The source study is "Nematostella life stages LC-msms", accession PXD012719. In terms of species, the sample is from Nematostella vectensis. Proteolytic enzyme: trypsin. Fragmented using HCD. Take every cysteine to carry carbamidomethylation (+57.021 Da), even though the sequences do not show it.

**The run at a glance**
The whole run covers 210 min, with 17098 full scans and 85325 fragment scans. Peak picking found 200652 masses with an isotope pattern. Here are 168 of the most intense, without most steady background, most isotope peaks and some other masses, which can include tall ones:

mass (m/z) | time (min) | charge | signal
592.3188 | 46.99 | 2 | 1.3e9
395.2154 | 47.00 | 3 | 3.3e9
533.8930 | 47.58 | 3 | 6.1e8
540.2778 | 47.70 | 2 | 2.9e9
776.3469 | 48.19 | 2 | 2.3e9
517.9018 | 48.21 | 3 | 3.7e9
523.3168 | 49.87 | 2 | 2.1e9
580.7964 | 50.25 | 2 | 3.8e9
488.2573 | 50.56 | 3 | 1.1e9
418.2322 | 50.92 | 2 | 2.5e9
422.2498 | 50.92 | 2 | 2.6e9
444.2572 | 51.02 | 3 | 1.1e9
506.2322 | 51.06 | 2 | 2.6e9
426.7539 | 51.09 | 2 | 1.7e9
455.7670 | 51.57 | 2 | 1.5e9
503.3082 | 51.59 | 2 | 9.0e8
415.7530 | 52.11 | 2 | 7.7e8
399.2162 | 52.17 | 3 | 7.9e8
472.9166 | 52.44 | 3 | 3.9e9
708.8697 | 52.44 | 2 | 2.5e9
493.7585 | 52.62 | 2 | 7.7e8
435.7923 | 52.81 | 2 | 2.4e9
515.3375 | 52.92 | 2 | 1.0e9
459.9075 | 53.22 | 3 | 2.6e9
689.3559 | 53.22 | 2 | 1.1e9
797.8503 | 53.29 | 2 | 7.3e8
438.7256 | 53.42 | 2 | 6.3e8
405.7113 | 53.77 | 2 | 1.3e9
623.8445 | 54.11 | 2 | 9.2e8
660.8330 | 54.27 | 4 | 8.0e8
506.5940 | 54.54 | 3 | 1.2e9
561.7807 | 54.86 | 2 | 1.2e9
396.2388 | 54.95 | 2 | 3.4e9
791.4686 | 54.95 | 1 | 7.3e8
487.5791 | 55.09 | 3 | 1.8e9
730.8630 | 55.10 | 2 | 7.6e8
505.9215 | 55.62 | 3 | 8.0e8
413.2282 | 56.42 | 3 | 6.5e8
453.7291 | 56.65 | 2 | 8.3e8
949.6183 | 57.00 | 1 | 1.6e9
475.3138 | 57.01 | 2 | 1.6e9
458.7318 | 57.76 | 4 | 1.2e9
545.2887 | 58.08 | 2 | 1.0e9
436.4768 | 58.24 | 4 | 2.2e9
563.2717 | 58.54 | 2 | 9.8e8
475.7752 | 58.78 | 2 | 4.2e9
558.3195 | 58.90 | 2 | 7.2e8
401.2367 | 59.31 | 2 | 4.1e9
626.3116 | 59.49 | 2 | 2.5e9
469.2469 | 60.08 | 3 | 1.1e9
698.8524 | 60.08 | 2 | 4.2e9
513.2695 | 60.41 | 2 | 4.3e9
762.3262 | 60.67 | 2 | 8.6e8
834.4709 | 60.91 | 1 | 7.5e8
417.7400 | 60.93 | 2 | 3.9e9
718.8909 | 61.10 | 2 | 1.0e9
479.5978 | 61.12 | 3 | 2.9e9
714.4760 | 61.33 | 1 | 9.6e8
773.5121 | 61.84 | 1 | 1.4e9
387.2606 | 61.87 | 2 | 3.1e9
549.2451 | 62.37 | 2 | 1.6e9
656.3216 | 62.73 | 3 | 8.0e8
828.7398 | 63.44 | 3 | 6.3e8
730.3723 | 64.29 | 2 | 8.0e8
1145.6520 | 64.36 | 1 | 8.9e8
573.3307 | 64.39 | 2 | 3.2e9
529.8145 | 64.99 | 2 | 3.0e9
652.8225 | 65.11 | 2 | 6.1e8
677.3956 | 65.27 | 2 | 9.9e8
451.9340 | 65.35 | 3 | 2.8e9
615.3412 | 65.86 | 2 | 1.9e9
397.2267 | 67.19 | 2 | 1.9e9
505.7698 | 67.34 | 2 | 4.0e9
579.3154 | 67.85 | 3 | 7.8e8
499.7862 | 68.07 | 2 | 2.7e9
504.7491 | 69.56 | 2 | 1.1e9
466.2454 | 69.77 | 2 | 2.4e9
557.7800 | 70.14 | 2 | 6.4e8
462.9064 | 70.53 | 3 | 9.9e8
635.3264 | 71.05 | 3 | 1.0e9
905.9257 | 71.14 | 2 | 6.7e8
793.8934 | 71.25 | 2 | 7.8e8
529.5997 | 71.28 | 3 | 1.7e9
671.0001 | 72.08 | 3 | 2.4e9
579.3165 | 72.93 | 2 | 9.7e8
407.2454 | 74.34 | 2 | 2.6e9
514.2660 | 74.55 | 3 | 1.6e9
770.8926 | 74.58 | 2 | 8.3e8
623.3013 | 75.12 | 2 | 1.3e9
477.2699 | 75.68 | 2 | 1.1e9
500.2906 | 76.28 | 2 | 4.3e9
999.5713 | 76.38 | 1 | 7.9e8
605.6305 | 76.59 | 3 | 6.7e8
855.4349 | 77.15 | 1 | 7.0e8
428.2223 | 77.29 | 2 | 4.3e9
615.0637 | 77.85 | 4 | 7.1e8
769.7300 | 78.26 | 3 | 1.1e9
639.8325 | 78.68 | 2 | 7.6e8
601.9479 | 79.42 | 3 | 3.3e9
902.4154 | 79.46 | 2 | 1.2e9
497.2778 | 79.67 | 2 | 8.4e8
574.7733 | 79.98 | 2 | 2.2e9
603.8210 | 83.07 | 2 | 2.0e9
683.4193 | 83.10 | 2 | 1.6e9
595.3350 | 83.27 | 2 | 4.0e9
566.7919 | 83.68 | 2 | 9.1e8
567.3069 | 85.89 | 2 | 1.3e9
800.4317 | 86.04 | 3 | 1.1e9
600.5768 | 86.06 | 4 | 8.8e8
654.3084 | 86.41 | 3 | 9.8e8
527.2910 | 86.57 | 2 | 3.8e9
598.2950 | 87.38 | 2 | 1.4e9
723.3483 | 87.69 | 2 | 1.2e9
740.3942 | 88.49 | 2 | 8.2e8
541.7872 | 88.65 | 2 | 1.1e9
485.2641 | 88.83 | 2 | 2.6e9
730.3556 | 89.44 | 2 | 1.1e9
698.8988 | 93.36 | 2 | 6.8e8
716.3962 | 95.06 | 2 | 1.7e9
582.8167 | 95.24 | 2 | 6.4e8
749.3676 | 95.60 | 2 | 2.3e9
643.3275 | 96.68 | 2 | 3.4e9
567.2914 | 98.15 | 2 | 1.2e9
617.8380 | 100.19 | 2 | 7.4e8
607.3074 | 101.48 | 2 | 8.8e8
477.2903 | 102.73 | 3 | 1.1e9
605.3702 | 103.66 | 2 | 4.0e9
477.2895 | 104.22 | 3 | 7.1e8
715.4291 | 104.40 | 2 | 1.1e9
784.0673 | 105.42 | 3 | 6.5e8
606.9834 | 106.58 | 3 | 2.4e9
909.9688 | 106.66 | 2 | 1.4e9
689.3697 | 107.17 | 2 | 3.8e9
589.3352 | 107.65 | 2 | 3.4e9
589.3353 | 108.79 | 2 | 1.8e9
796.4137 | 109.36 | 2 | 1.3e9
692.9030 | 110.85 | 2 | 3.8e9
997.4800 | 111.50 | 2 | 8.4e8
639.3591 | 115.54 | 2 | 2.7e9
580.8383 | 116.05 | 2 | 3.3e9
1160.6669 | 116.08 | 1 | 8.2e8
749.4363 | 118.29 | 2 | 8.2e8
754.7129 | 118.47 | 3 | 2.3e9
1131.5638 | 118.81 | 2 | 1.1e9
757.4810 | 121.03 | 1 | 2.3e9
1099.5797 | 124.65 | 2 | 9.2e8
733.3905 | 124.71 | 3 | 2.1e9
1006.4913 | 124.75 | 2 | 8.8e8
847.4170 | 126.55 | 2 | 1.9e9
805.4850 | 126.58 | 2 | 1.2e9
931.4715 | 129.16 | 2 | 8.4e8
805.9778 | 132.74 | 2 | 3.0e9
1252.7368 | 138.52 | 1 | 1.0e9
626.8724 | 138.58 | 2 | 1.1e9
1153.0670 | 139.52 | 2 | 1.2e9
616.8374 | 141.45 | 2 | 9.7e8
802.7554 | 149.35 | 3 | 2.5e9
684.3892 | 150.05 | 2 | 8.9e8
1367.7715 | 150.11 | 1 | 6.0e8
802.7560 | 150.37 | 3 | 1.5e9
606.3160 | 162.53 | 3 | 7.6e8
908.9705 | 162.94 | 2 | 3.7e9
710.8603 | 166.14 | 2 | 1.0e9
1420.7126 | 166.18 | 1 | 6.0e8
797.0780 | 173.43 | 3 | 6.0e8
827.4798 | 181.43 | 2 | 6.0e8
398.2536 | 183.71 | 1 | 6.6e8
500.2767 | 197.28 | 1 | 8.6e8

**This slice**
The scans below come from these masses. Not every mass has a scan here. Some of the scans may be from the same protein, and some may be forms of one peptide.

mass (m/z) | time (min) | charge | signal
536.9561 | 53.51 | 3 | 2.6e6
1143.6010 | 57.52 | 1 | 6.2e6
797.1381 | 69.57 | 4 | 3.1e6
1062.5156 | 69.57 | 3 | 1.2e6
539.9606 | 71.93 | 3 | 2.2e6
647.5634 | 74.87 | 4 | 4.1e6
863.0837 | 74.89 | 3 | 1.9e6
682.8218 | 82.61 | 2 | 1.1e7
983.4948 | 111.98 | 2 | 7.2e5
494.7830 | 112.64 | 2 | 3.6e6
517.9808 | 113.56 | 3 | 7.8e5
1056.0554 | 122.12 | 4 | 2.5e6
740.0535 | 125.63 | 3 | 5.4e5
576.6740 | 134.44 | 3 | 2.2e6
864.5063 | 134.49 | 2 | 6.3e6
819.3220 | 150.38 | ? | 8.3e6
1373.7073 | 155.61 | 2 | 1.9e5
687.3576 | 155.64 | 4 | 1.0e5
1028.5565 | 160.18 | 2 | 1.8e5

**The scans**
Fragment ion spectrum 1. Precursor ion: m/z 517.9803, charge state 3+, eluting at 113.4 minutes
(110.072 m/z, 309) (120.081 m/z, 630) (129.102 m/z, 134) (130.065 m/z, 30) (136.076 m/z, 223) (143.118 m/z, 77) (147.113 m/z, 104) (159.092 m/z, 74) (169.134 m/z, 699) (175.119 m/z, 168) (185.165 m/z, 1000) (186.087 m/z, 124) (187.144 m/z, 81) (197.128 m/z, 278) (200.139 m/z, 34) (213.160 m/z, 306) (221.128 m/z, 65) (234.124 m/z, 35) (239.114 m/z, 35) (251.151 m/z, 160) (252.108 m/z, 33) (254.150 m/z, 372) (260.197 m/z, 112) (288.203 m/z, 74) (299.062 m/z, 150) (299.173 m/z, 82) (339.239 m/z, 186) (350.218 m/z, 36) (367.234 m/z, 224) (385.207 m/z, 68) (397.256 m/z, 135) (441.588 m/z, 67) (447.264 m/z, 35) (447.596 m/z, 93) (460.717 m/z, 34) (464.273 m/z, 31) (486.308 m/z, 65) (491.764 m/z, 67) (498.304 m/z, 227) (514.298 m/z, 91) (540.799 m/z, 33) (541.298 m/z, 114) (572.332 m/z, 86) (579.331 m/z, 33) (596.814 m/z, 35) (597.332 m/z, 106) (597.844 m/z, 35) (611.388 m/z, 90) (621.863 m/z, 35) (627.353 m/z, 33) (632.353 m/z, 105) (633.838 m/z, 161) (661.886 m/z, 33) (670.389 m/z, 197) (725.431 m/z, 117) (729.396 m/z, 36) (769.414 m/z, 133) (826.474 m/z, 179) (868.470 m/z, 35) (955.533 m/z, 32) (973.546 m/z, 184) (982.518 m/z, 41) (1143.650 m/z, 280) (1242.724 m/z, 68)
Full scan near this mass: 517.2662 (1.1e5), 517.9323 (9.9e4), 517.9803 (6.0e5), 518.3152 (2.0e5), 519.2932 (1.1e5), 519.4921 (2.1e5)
Shortlist:
1. VLPVGLFTNLTHLK: high, 99%
Source protein: Leucine-rich repeat-containing protein 57 (NEMVEDRAFT_v1g172905, A7SPM2)
Ions assigned:
m/z 110.072: imm H
m/z 120.081: imm F
m/z 129.102: y1-H2O
m/z 147.113: y1
m/z 169.134: internal-PV-CO
m/z 185.165: a2
m/z 197.128: internal-PV
m/z 213.160: b2
m/z 239.114: internal-TH
m/z 251.151: internal-HL
m/z 254.150: internal-PVG
m/z 260.197: y2
m/z 367.234: internal-LPVG
m/z 397.256: y3
m/z 447.264: y12+++
m/z 498.304: y4
m/z 572.332: y10++
m/z 611.388: y5
m/z 621.863: y11++
m/z 670.389: y12++
m/z 725.431: y6
m/z 826.474: y7
m/z 955.533: y8-H2O
m/z 973.546: y8
m/z 1143.650: y10
m/z 1242.724: y11

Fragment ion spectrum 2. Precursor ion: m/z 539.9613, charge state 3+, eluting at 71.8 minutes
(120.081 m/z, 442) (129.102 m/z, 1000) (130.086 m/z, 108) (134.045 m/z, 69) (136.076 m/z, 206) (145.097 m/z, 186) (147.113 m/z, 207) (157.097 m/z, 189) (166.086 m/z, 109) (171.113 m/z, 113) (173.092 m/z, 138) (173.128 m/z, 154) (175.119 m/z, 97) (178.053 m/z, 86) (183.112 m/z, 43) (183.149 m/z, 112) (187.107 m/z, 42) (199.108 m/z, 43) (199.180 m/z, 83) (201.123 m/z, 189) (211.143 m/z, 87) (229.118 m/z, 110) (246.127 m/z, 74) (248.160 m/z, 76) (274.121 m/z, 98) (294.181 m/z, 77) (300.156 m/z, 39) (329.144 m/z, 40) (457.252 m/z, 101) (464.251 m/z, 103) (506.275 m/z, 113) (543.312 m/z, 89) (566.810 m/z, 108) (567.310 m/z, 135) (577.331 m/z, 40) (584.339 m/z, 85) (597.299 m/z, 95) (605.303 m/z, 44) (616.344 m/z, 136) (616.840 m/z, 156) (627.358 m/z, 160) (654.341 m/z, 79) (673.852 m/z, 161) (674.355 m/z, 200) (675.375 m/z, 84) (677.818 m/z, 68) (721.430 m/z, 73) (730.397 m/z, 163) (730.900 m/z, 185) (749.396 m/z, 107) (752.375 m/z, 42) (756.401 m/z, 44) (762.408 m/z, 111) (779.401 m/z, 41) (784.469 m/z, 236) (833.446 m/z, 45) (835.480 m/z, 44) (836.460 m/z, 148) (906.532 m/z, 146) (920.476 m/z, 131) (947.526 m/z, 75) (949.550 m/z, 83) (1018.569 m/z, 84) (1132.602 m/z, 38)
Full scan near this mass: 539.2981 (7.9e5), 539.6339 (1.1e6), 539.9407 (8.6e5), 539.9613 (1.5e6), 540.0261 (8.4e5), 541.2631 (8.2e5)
Shortlist:
1. TPLLCISASGSDKLR: fairly high, 90%
Source protein: Uncharacterized protein (NEMVEDRAFT_v1g162633, A7RTU8)
Ions assigned:
m/z 171.113: a2
m/z 175.119: y1
m/z 199.108: b2
m/z 294.181: b3-H2O
m/z 506.275: y14+++
m/z 597.299: y11++
m/z 675.375: y6
m/z 762.408: y7
m/z 833.446: y8
m/z 920.476: y9
Likely co-fragmented peptide: GYRVEFNSSIGPYK (3+), giving y1 147.113, y4 464.251, y5 577.331, b5 605.303, b6 752.375

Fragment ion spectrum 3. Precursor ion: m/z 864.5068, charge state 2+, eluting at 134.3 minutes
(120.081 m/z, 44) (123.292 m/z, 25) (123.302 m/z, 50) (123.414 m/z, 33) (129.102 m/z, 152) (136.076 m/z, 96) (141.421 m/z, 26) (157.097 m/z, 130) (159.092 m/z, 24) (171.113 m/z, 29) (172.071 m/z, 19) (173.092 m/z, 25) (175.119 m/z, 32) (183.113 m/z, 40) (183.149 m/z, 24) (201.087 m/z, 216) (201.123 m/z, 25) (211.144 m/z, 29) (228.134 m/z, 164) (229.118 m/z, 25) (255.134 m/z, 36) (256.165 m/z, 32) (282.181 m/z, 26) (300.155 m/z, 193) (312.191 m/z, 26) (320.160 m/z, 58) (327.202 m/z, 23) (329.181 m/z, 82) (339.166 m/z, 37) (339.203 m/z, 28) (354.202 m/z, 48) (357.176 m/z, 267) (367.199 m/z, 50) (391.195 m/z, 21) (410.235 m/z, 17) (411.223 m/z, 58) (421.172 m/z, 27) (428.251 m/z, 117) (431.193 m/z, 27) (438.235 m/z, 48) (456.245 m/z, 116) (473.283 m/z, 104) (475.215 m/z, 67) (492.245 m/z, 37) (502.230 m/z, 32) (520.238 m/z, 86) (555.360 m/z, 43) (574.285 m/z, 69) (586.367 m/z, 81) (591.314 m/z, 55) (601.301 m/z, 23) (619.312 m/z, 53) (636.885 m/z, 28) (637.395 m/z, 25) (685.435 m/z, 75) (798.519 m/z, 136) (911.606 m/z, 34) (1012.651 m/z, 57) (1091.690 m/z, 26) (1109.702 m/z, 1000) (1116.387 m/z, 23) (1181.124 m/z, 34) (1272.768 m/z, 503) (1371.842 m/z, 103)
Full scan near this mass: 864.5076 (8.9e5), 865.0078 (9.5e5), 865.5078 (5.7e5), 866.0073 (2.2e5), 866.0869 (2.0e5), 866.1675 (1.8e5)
Shortlist:
1. GVAEVYPTIIVLGALGR: high, 99%
Source protein: Saccharopine dehydrogenase [NAD(+), L-lysine-forming] (NEMVEDRAFT_v1g165768, A7S2W5)
Ions assigned:
m/z 129.102: a2
m/z 136.076: imm Y
m/z 157.097: b2
m/z 171.113: internal-VA
m/z 173.092: internal-AE-CO
m/z 175.119: y1
m/z 201.087: internal-AE
m/z 201.123: internal-EV-CO
m/z 228.134: b3
m/z 229.118: internal-EV
m/z 300.155: internal-VAE
m/z 312.191: internal-PTI
m/z 329.181: a4
m/z 339.166: b4-H2O
m/z 357.176: b4
m/z 428.251: a5
m/z 438.235: b5-H2O
m/z 456.245: b5
m/z 473.283: y5
m/z 555.360: y11++
m/z 586.367: y6
m/z 591.314: a6
m/z 601.301: b6-H2O
m/z 619.312: b6
m/z 636.885: y12++
m/z 685.435: y7
m/z 798.519: y8
m/z 911.606: y9
m/z 1012.651: y10
m/z 1091.690: y11-H2O
m/z 1109.702: y11
m/z 1272.768: y12
m/z 1371.842: y13

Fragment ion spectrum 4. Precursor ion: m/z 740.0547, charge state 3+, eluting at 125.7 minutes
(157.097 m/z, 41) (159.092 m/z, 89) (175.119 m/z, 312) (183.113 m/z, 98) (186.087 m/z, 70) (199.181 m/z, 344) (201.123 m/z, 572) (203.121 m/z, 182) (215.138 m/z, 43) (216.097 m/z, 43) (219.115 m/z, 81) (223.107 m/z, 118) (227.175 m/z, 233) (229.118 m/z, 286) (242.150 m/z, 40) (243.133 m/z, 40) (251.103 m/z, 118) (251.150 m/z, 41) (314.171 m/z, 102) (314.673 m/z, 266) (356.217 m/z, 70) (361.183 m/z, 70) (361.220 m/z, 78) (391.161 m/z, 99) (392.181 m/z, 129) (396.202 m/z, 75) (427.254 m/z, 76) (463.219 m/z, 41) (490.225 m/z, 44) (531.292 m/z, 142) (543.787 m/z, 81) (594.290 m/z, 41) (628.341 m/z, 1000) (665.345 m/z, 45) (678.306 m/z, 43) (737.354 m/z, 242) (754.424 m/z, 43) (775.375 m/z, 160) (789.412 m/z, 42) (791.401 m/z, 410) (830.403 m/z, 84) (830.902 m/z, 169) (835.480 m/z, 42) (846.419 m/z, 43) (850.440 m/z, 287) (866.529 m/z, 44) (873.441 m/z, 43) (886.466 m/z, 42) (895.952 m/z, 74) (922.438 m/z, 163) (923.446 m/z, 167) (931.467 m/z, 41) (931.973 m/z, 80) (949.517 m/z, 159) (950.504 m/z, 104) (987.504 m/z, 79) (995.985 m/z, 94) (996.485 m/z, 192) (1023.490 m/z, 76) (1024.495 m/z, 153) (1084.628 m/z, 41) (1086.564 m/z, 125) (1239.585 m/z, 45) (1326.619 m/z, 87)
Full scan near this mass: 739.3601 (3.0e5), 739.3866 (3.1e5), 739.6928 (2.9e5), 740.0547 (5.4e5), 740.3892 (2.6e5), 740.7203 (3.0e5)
Shortlist:
1. LLEALQGYGWHVIGGFDVSR isolated at M+1: high, 99%
Source protein: Uncharacterized protein (NEMVEDRAFT_v1g162633, A7RTU8)
Ions assigned:
m/z 159.092: imm W
m/z 175.119: y1
m/z 199.181: a2
m/z 227.175: b2
m/z 314.171: internal-LEA
m/z 356.217: b3
m/z 361.220: y3
m/z 427.254: b4
m/z 543.787: y10++
m/z 665.345: y12++
m/z 737.354: y7
m/z 775.375: y14++
m/z 789.412: b15-NH3++
m/z 830.403: y15-H2O++
m/z 830.902: y15-NH3++
m/z 850.440: y8
m/z 895.952: y16++
m/z 931.467: y17++
m/z 931.973: y17++ iso1
m/z 949.517: y9
m/z 995.985: y18++
m/z 996.485: y18++ iso1
m/z 1086.564: y10

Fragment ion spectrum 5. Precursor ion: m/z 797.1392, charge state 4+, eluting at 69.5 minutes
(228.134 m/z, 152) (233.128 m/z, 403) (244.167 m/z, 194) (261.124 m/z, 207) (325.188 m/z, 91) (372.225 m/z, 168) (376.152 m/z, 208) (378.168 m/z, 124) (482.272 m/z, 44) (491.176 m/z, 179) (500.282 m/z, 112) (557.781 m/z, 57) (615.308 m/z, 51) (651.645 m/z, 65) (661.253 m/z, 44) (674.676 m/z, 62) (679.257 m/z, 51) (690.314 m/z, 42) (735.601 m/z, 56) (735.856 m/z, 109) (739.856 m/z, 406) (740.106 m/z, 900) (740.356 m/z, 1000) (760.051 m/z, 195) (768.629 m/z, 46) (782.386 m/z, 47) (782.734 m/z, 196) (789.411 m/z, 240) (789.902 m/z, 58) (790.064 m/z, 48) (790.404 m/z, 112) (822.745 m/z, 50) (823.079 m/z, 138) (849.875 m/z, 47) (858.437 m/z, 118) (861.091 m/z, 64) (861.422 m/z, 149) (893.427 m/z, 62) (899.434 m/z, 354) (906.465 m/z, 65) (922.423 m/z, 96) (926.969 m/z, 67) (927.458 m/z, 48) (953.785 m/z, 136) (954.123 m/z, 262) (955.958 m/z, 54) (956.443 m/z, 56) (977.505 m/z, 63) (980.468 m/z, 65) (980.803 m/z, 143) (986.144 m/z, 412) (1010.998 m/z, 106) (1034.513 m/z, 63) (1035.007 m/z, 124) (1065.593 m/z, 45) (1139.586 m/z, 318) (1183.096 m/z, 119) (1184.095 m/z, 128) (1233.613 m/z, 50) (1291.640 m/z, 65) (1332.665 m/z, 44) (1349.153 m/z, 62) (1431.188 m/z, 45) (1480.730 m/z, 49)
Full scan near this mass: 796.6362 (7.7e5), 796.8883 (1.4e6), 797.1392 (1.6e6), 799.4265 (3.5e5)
Shortlist:
1. NLPYDDTSPISQHHVFFAHAYKDQPGAK isolated at M+2: high, 99%
Source protein: Saccharopine dehydrogenase [NAD(+), L-lysine-forming] (NEMVEDRAFT_v1g165768, A7S2W5)
Ions assigned:
m/z 228.134: b2
m/z 325.188: b3
m/z 372.225: y4
m/z 376.152: internal-PYD
m/z 491.176: internal-PYDD
m/z 500.282: y5
m/z 557.781: y10++
m/z 615.308: y6
m/z 679.257: internal-PYDDTS
m/z 739.856: y26++++
m/z 740.106: y26++++ iso1
m/z 740.356: y26++++ iso2
m/z 760.051: y20+++
m/z 789.902: y14++
m/z 790.404: y14++ iso1
m/z 822.745: y22+++
m/z 823.079: y22+++ iso1
m/z 858.437: y15++
m/z 861.091: y23+++
m/z 861.422: y23+++ iso1
m/z 899.434: y24+++
m/z 906.465: y8
m/z 926.969: y16++
m/z 953.785: y25+++
m/z 954.123: y25+++ iso1
m/z 977.505: y9
m/z 986.144: y26+++
m/z 1034.513: y18++
m/z 1035.007: y18++ iso1
m/z 1139.586: y20++
m/z 1183.096: y21++
m/z 1233.613: y22++
m/z 1332.665: y12

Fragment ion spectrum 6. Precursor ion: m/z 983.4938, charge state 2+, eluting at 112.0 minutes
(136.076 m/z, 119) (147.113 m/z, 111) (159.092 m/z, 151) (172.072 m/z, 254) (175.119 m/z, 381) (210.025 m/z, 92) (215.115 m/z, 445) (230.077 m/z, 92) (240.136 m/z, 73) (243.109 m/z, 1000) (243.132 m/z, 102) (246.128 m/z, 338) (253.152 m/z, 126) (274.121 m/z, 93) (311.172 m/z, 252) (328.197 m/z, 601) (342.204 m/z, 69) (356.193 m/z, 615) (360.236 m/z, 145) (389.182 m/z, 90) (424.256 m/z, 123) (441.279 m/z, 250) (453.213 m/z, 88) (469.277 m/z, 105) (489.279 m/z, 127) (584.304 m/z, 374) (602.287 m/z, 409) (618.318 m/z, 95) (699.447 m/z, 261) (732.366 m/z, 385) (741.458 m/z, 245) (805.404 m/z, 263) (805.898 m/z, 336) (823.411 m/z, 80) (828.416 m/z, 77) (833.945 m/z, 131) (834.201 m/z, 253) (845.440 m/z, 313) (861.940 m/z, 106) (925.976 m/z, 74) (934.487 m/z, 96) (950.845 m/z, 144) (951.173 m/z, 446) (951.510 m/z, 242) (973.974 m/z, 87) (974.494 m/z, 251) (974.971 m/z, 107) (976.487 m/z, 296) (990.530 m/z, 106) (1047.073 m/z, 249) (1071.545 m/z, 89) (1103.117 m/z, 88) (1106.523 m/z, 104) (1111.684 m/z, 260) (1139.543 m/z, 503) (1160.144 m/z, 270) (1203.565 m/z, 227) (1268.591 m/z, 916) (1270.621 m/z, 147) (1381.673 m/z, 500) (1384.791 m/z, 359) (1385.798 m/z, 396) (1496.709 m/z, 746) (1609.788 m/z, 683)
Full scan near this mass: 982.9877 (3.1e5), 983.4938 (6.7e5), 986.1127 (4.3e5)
Shortlist:
1. GGGAILDIEYMLNEEGKR isolated at M+1: high, 99%
Source protein: Saccharopine dehydrogenase [NAD(+), L-lysine-forming] (NEMVEDRAFT_v1g165768, A7S2W5)
Ions assigned:
m/z 136.076: imm Y
m/z 172.072: b3
m/z 175.119: y1
m/z 215.115: a4
m/z 243.109: b4
m/z 243.132: internal-IE
m/z 328.197: a5
m/z 342.204: internal-ILD
m/z 356.193: b5
m/z 360.236: y3
m/z 441.279: a6
m/z 469.277: b6
m/z 489.279: y4
m/z 584.304: b7
m/z 618.318: y5
m/z 732.366: y6
m/z 805.404: y13++
m/z 828.416: y7-NH3
m/z 845.440: y7
m/z 861.940: y14++
m/z 925.976: y16++
m/z 973.974: precursor-H2O++
m/z 976.487: y8
m/z 1139.543: y9
m/z 1268.591: y10
m/z 1381.673: y11
m/z 1496.709: y12
m/z 1609.788: y13

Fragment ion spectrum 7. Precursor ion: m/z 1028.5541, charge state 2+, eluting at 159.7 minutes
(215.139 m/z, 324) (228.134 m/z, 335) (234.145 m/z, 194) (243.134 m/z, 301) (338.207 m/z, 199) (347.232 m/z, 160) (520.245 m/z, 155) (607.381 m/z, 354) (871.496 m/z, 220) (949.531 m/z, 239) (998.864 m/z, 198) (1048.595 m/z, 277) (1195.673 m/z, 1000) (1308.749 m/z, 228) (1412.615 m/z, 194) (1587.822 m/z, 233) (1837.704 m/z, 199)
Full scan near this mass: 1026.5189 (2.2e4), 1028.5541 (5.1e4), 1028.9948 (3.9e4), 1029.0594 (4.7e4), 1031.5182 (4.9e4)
Shortlist:
1. EILNYDIFVNDIFLLSK: high, 99%
Source protein: Saccharopine dehydrogenase [NAD(+), L-lysine-forming] (NEMVEDRAFT_v1g165768, A7S2W5)
Ions assigned:
m/z 215.139: a2
m/z 228.134: internal-LN
m/z 234.145: y2
m/z 243.134: b2
m/z 338.207: b3-H2O
m/z 347.232: y3
m/z 607.381: y5
m/z 949.531: y8
m/z 1048.595: y9
m/z 1195.673: y10
m/z 1308.749: y11

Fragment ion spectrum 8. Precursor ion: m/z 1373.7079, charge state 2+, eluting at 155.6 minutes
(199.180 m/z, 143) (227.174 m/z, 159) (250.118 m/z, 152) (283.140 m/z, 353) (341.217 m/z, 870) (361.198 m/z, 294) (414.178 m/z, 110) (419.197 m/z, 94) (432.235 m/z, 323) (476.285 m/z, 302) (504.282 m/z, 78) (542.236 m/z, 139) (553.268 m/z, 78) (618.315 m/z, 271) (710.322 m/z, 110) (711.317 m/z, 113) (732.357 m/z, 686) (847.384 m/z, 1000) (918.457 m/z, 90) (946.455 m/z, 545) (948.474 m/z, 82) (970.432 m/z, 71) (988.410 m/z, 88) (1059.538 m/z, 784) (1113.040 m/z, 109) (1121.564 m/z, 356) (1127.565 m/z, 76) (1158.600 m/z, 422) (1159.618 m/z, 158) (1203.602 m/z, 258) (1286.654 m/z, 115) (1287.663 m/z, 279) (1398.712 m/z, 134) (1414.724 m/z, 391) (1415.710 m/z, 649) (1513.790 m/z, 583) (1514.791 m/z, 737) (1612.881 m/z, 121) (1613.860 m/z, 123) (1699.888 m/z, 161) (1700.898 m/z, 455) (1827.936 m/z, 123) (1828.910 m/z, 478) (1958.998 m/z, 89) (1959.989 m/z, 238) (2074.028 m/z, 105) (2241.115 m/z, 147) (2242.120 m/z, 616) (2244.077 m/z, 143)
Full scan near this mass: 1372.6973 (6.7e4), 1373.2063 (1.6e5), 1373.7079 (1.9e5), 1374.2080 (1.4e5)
Shortlist:
1. LINYPANMQSVVQQVLVDNWAWR isolated at M+2: low, 50%
2. LINYPANMQ(deam)SVVQQVLVDNWAWR isolated at M+1: very low, 25%
3. LINYPAN(deam)MQSVVQQVLVDNWAWR isolated at M+1: very low, 15%
4. LINYPANMQSVVQQ(deam)VLVDNWAWR isolated at M+1: very low, 5%
Source protein: Uncharacterized protein (NEMVEDRAFT_v1g162633, A7RTU8)
Ions assigned for the first candidate:
m/z 199.180: a2
m/z 227.174: b2
m/z 283.140: internal-PAN
m/z 341.217: b3
m/z 361.198: y2
m/z 414.178: internal-PANM
m/z 432.235: y3
m/z 476.285: a4
m/z 504.282: b4
m/z 542.236: internal-PANMQ
m/z 618.315: y4
m/z 732.357: y5
m/z 847.384: y6
m/z 946.455: y7
m/z 1059.538: y8
m/z 1158.600: y9
m/z 1286.654: y10
m/z 1287.663: y10 iso1
m/z 1414.724: y11
m/z 1513.790: y12
m/z 1514.791: y12 iso1
m/z 1699.888: y14
m/z 1700.898: y14 iso1
m/z 1827.936: y15
m/z 1958.998: y16
m/z 1959.989: y16 iso1
m/z 2241.115: y19
m/z 2242.120: y19 iso1

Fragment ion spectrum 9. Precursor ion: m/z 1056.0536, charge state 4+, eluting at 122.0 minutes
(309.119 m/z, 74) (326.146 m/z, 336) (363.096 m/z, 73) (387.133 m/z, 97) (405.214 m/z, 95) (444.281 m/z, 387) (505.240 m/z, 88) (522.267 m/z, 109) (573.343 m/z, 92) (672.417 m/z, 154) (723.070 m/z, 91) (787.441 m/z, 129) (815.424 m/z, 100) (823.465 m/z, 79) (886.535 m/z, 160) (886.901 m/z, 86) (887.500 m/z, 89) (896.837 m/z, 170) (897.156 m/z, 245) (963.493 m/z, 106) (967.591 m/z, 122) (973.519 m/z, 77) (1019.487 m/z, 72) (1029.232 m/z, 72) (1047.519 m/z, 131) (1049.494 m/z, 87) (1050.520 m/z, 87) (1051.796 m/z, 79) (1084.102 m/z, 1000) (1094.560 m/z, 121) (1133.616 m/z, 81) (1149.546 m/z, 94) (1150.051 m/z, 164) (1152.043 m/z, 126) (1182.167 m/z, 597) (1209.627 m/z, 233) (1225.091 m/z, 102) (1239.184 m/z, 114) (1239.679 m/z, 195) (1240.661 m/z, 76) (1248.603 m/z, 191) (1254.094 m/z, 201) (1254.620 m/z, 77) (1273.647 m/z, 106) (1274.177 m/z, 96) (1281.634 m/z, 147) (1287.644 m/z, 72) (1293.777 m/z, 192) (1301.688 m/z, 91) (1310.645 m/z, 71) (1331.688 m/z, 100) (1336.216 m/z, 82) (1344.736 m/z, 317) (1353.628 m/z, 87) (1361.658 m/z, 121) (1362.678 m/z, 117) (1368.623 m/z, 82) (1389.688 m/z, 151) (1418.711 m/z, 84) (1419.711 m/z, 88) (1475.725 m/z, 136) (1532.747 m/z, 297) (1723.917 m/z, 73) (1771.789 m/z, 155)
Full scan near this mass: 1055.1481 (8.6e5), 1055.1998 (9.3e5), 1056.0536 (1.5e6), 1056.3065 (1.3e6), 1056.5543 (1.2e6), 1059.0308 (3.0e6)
Shortlist:
1. KLTMVVDVSCDIGNPNNPVPFIENATTPTKPVDVLPLSK isolated at M+1: medium, 80%
2. KLTMVVDVSCDIGNPNN(deam)PVPFIENATTPTKPVDVLPLSK: very low, 5%
3. something else: very low, 15%
Source protein: Saccharopine dehydrogenase [NAD(+), L-lysine-forming] (NEMVEDRAFT_v1g165768, A7S2W5)
Ions assigned for the first candidate:
m/z 326.146: internal-NPN
m/z 363.096: internal-SCD
m/z 444.281: y4
m/z 522.267: internal-PNNPV
m/z 573.343: b5
m/z 672.417: b6
m/z 723.070: y20+++
m/z 787.441: b7
m/z 896.837: y25+++
m/z 967.591: y9
m/z 1084.102: y20++
m/z 1149.546: b21++
m/z 1150.051: b21++ iso1
m/z 1182.167: y22++
m/z 1239.184: y23++
m/z 1239.679: y23++ iso1
m/z 1248.603: b11
m/z 1293.777: y12
m/z 1336.216: y25-NH3++
m/z 1344.736: y25++
m/z 1361.658: b12
m/z 1418.711: b13
m/z 1419.711: b13 iso1
m/z 1532.747: b14

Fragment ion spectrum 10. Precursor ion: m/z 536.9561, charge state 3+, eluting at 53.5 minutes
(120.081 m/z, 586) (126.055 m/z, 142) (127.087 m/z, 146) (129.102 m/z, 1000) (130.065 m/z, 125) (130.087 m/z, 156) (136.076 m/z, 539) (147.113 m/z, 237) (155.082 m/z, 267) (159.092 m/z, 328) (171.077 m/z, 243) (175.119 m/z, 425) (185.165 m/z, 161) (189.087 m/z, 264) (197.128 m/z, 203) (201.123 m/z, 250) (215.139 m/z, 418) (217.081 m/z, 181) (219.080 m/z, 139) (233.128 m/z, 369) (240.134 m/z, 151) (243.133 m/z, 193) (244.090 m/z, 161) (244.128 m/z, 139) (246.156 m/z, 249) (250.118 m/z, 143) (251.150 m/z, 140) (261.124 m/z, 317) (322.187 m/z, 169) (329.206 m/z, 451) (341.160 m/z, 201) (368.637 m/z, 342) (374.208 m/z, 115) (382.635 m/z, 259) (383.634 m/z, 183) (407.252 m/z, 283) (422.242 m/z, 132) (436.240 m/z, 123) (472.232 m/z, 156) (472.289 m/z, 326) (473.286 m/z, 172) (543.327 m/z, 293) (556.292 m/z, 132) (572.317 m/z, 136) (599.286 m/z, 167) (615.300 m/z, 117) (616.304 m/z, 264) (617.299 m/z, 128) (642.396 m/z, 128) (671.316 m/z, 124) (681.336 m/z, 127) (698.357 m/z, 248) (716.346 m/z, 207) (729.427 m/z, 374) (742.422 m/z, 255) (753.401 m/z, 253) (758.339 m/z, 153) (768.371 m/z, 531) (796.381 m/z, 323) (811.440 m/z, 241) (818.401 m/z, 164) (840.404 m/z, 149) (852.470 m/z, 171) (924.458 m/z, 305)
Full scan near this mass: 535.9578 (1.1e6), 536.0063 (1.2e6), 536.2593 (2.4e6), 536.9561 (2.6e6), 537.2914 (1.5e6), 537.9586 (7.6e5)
Shortlist:
1. RKDTALGVSCVQFK: high, 99%
Source protein: Uncharacterized protein (NEMVEDRAFT_v1g162633, A7RTU8)
Ions assigned:
m/z 120.081: imm F
m/z 129.102: y1-H2O
m/z 130.087: y1-NH3
m/z 147.113: y1
m/z 422.242: y3
m/z 572.317: b5
m/z 681.336: y5
m/z 742.422: b7
m/z 768.371: y6
m/z 924.458: y8

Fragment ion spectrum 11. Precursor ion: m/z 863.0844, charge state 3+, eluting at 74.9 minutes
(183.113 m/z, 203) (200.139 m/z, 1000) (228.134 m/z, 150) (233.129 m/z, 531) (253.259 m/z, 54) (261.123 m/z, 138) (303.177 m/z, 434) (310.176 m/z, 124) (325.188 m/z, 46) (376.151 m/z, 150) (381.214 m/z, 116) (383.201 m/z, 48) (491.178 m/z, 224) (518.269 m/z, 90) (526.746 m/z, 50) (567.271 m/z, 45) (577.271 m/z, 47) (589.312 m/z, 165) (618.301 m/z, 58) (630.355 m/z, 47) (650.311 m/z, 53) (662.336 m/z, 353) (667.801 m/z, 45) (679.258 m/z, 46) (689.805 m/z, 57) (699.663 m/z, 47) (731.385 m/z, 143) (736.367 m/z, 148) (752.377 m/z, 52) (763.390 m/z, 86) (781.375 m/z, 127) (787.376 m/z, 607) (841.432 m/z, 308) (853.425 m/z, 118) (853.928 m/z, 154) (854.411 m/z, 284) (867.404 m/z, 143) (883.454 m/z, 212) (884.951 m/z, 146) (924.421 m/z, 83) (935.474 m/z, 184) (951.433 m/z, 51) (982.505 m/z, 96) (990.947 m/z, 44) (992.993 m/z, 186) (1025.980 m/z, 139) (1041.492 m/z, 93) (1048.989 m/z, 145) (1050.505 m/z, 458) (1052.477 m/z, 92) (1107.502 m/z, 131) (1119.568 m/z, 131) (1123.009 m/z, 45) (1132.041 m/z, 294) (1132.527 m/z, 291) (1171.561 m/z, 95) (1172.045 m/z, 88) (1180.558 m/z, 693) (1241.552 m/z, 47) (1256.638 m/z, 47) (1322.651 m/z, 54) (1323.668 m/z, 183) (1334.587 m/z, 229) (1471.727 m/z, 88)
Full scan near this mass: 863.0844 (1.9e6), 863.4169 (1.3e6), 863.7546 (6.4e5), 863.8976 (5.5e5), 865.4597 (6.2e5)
Shortlist:
1. NLPYDDTSPISQHHVFFAHAYK: high, 99%
Source protein: Saccharopine dehydrogenase [NAD(+), L-lysine-forming] (NEMVEDRAFT_v1g165768, A7S2W5)
Ions assigned:
m/z 200.139: a2
m/z 228.134: b2
m/z 233.129: internal-PY-CO
m/z 261.123: internal-PY
m/z 310.176: y2
m/z 325.188: b3
m/z 376.151: internal-PYD
m/z 381.214: y3
m/z 491.178: internal-PYDD
m/z 518.269: y4
m/z 589.312: y5
m/z 679.258: internal-PYDDTS
m/z 736.367: y6
m/z 787.376: y20+++
m/z 841.432: y14++
m/z 883.454: y7
m/z 884.951: y15++
m/z 935.474: y16++
m/z 982.505: y8
m/z 990.947: b17-H2O++
m/z 992.993: y17++
m/z 1041.492: y18-H2O++
m/z 1050.505: y18++
m/z 1119.568: y9
m/z 1123.009: y19-H2O++
m/z 1132.041: y19++
m/z 1171.561: y20-H2O++
m/z 1172.045: y20-NH3++
m/z 1180.558: y20++
m/z 1256.638: y10
m/z 1471.727: y12

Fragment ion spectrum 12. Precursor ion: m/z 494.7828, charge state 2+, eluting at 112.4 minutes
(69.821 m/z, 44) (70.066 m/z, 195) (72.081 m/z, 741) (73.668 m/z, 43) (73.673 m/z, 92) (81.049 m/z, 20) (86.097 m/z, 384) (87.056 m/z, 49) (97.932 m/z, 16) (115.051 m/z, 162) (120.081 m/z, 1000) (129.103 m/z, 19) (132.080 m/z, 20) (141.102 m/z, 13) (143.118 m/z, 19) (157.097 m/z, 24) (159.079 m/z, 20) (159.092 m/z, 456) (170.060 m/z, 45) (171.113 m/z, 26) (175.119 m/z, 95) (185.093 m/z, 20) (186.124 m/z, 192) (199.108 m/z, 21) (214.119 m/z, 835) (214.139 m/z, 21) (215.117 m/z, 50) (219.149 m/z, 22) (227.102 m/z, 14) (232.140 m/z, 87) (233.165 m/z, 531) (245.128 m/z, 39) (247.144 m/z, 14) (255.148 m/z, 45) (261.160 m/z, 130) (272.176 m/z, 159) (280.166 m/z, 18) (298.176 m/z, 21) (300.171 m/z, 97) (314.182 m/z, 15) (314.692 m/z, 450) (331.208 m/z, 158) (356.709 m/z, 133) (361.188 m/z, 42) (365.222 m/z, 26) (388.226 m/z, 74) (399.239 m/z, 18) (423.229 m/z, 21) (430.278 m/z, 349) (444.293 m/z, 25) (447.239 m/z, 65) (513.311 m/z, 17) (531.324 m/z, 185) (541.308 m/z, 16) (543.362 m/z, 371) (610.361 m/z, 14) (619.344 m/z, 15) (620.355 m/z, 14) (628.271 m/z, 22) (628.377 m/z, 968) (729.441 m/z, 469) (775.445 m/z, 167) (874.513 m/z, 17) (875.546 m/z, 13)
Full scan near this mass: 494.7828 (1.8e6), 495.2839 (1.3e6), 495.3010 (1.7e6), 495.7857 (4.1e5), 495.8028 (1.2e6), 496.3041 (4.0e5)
Shortlist:
1. NVIGGYIPR: low, 55%
2. something else: low, 45%
Source protein: Thyroglobulin type-1 domain-containing protein (NEMVEDRAFT_v1g107566, A7S7C0), if the peptide is right
Ions assigned:
m/z 70.066: imm P
m/z 72.081: imm V
m/z 86.097: imm L/I
m/z 87.056: a1
m/z 175.119: y1
m/z 186.124: a2
m/z 214.119: b2
m/z 255.148: y2-NH3
m/z 388.226: y7++
m/z 775.445: y7
m/z 874.513: y8

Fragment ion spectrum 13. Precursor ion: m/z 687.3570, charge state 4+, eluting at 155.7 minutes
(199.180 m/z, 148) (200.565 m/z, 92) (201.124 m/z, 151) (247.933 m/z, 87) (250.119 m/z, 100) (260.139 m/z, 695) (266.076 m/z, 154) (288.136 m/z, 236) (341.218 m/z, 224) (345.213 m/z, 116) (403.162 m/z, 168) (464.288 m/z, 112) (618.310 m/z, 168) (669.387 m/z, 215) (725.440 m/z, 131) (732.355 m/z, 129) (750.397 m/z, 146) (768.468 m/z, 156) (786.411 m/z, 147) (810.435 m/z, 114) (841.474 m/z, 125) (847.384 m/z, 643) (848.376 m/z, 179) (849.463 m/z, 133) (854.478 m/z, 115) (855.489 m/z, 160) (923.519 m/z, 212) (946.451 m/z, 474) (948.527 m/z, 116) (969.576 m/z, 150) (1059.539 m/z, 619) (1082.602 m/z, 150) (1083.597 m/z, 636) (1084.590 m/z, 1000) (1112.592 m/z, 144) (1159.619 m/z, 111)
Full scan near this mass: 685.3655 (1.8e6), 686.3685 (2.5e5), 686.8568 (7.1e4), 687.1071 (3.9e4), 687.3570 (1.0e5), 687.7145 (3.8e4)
Shortlist:
1. LINYPANMQSVVQQVLVDNWAWR isolated at M+2: fairly high, 90%
Source protein: Uncharacterized protein (NEMVEDRAFT_v1g162633, A7RTU8)
Ions assigned:
m/z 199.180: a2
m/z 341.218: b3
m/z 618.310: y4
m/z 732.355: y5
m/z 786.411: b7
m/z 847.384: y6
m/z 946.451: y7
m/z 1059.539: y8

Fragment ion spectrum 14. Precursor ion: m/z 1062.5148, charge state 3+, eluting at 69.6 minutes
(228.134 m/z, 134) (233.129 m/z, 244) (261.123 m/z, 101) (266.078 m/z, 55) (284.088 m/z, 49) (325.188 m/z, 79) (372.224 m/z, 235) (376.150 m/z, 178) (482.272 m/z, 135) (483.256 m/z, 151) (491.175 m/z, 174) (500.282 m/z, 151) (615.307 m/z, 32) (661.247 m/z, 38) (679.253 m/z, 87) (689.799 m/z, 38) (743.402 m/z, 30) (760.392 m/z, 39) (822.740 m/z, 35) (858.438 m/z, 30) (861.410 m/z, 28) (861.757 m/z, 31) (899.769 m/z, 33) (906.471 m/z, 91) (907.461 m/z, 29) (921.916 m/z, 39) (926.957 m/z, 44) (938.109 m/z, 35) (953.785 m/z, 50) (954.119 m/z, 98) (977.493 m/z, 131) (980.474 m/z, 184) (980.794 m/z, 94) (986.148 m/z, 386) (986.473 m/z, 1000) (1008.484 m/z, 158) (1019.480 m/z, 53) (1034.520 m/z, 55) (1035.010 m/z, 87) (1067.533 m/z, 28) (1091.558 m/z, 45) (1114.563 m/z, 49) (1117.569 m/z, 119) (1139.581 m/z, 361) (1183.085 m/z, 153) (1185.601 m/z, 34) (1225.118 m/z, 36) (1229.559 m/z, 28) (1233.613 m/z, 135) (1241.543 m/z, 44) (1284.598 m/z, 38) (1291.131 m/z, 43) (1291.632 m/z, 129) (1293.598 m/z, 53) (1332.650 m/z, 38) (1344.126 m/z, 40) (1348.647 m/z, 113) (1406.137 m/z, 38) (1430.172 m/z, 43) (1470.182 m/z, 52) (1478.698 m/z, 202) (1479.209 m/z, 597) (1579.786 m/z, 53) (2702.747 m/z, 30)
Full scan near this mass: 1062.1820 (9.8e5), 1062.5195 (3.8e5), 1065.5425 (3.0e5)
Shortlist:
1. NLPYDDTSPISQHHVFFAHAYKDQPGAK isolated at M+2: high, 99%
Source protein: Saccharopine dehydrogenase [NAD(+), L-lysine-forming] (NEMVEDRAFT_v1g165768, A7S2W5)
Ions assigned:
m/z 228.134: b2
m/z 325.188: b3
m/z 372.224: y4
m/z 376.150: internal-PYD
m/z 483.256: y5-NH3
m/z 491.175: internal-PYDD
m/z 500.282: y5
m/z 615.307: y6
m/z 679.253: internal-PYDDTS
m/z 743.402: y7
m/z 858.438: y15++
m/z 906.471: y8
m/z 926.957: y16++
m/z 953.785: y25+++
m/z 954.119: y25+++ iso1
m/z 977.493: y9
m/z 1034.520: y18++
m/z 1114.563: y10
m/z 1139.581: y20++
m/z 1183.085: y21++
m/z 1185.601: y11
m/z 1225.118: y22-NH3++
m/z 1233.613: y22++
m/z 1291.131: y23++
m/z 1291.632: y23++ iso1
m/z 1332.650: y12
m/z 1348.647: y24++
m/z 1430.172: y25++
m/z 1470.182: y26-NH3++
m/z 1478.698: y26++
m/z 1479.209: y26++ iso1

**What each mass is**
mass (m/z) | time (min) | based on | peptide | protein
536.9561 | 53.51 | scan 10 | RKDTALGVSCVQFK | Uncharacterized protein (A7RTU8)
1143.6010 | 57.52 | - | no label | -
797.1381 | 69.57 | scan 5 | NLPYDDTSPISQHHVFFAHAYKDQPGAK isolated at M+2 | Saccharopine dehydrogenase [NAD(+), L-lysine-forming] (A7S2W5)
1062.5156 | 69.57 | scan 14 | NLPYDDTSPISQHHVFFAHAYKDQPGAK isolated at M+2 | Saccharopine dehydrogenase [NAD(+), L-lysine-forming] (A7S2W5)
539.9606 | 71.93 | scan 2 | TPLLCISASGSDKLR | Uncharacterized protein (A7RTU8)
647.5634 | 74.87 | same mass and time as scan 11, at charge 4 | NLPYDDTSPISQHHVFFAHAYK | Saccharopine dehydrogenase [NAD(+), L-lysine-forming] (A7S2W5)
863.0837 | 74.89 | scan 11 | NLPYDDTSPISQHHVFFAHAYK | Saccharopine dehydrogenase [NAD(+), L-lysine-forming] (A7S2W5)
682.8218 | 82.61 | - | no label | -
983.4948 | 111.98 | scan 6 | GGGAILDIEYMLNEEGKR isolated at M+1 | Saccharopine dehydrogenase [NAD(+), L-lysine-forming] (A7S2W5)
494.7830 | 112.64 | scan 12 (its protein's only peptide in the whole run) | NVIGGYIPR (uncertain) | Thyroglobulin type-1 domain-containing protein (A7S7C0), if the peptide is right (rests on one peptide)
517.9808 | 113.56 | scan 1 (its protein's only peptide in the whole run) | VLPVGLFTNLTHLK | Leucine-rich repeat-containing protein 57 (A7SPM2) (rests on one peptide)
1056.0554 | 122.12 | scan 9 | KLTMVVDVSCDIGNPNNPVPFIENATTPTKPVDVLPLSK isolated at M+1 (uncertain) | Saccharopine dehydrogenase [NAD(+), L-lysine-forming] (A7S2W5)
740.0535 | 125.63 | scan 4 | LLEALQGYGWHVIGGFDVSR isolated at M+1 | Uncharacterized protein (A7RTU8)
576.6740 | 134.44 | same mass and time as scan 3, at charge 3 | GVAEVYPTIIVLGALGR | Saccharopine dehydrogenase [NAD(+), L-lysine-forming] (A7S2W5)
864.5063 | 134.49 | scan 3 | GVAEVYPTIIVLGALGR | Saccharopine dehydrogenase [NAD(+), L-lysine-forming] (A7S2W5)
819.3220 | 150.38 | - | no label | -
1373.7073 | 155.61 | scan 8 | LINYPANMQSVVQQVLVDNWAWR isolated at M+2 (uncertain) | Uncharacterized protein (A7RTU8)
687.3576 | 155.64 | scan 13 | LINYPANMQSVVQQVLVDNWAWR isolated at M+2 | Uncharacterized protein (A7RTU8)
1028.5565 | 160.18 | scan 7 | EILNYDIFVNDIFLLSK | Saccharopine dehydrogenase [NAD(+), L-lysine-forming] (A7S2W5)

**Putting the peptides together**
- Scans 2, 4, 8, 10 and 13: 4 peptides of Uncharacterized protein (NEMVEDRAFT_v1g162633, A7RTU8). These scans cover residues 14-36, 75-94, 112-126 and 155-168 of its 251 residues.
- Scans 3, 5, 6, 7, 9, 11 and 14: 6 peptides of Saccharopine dehydrogenase [NAD(+), L-lysine-forming] (NEMVEDRAFT_v1g165768, A7S2W5). These scans cover residues 80-107, 116-133, 191-207, 242-258 and 274-312 of its 374 residues.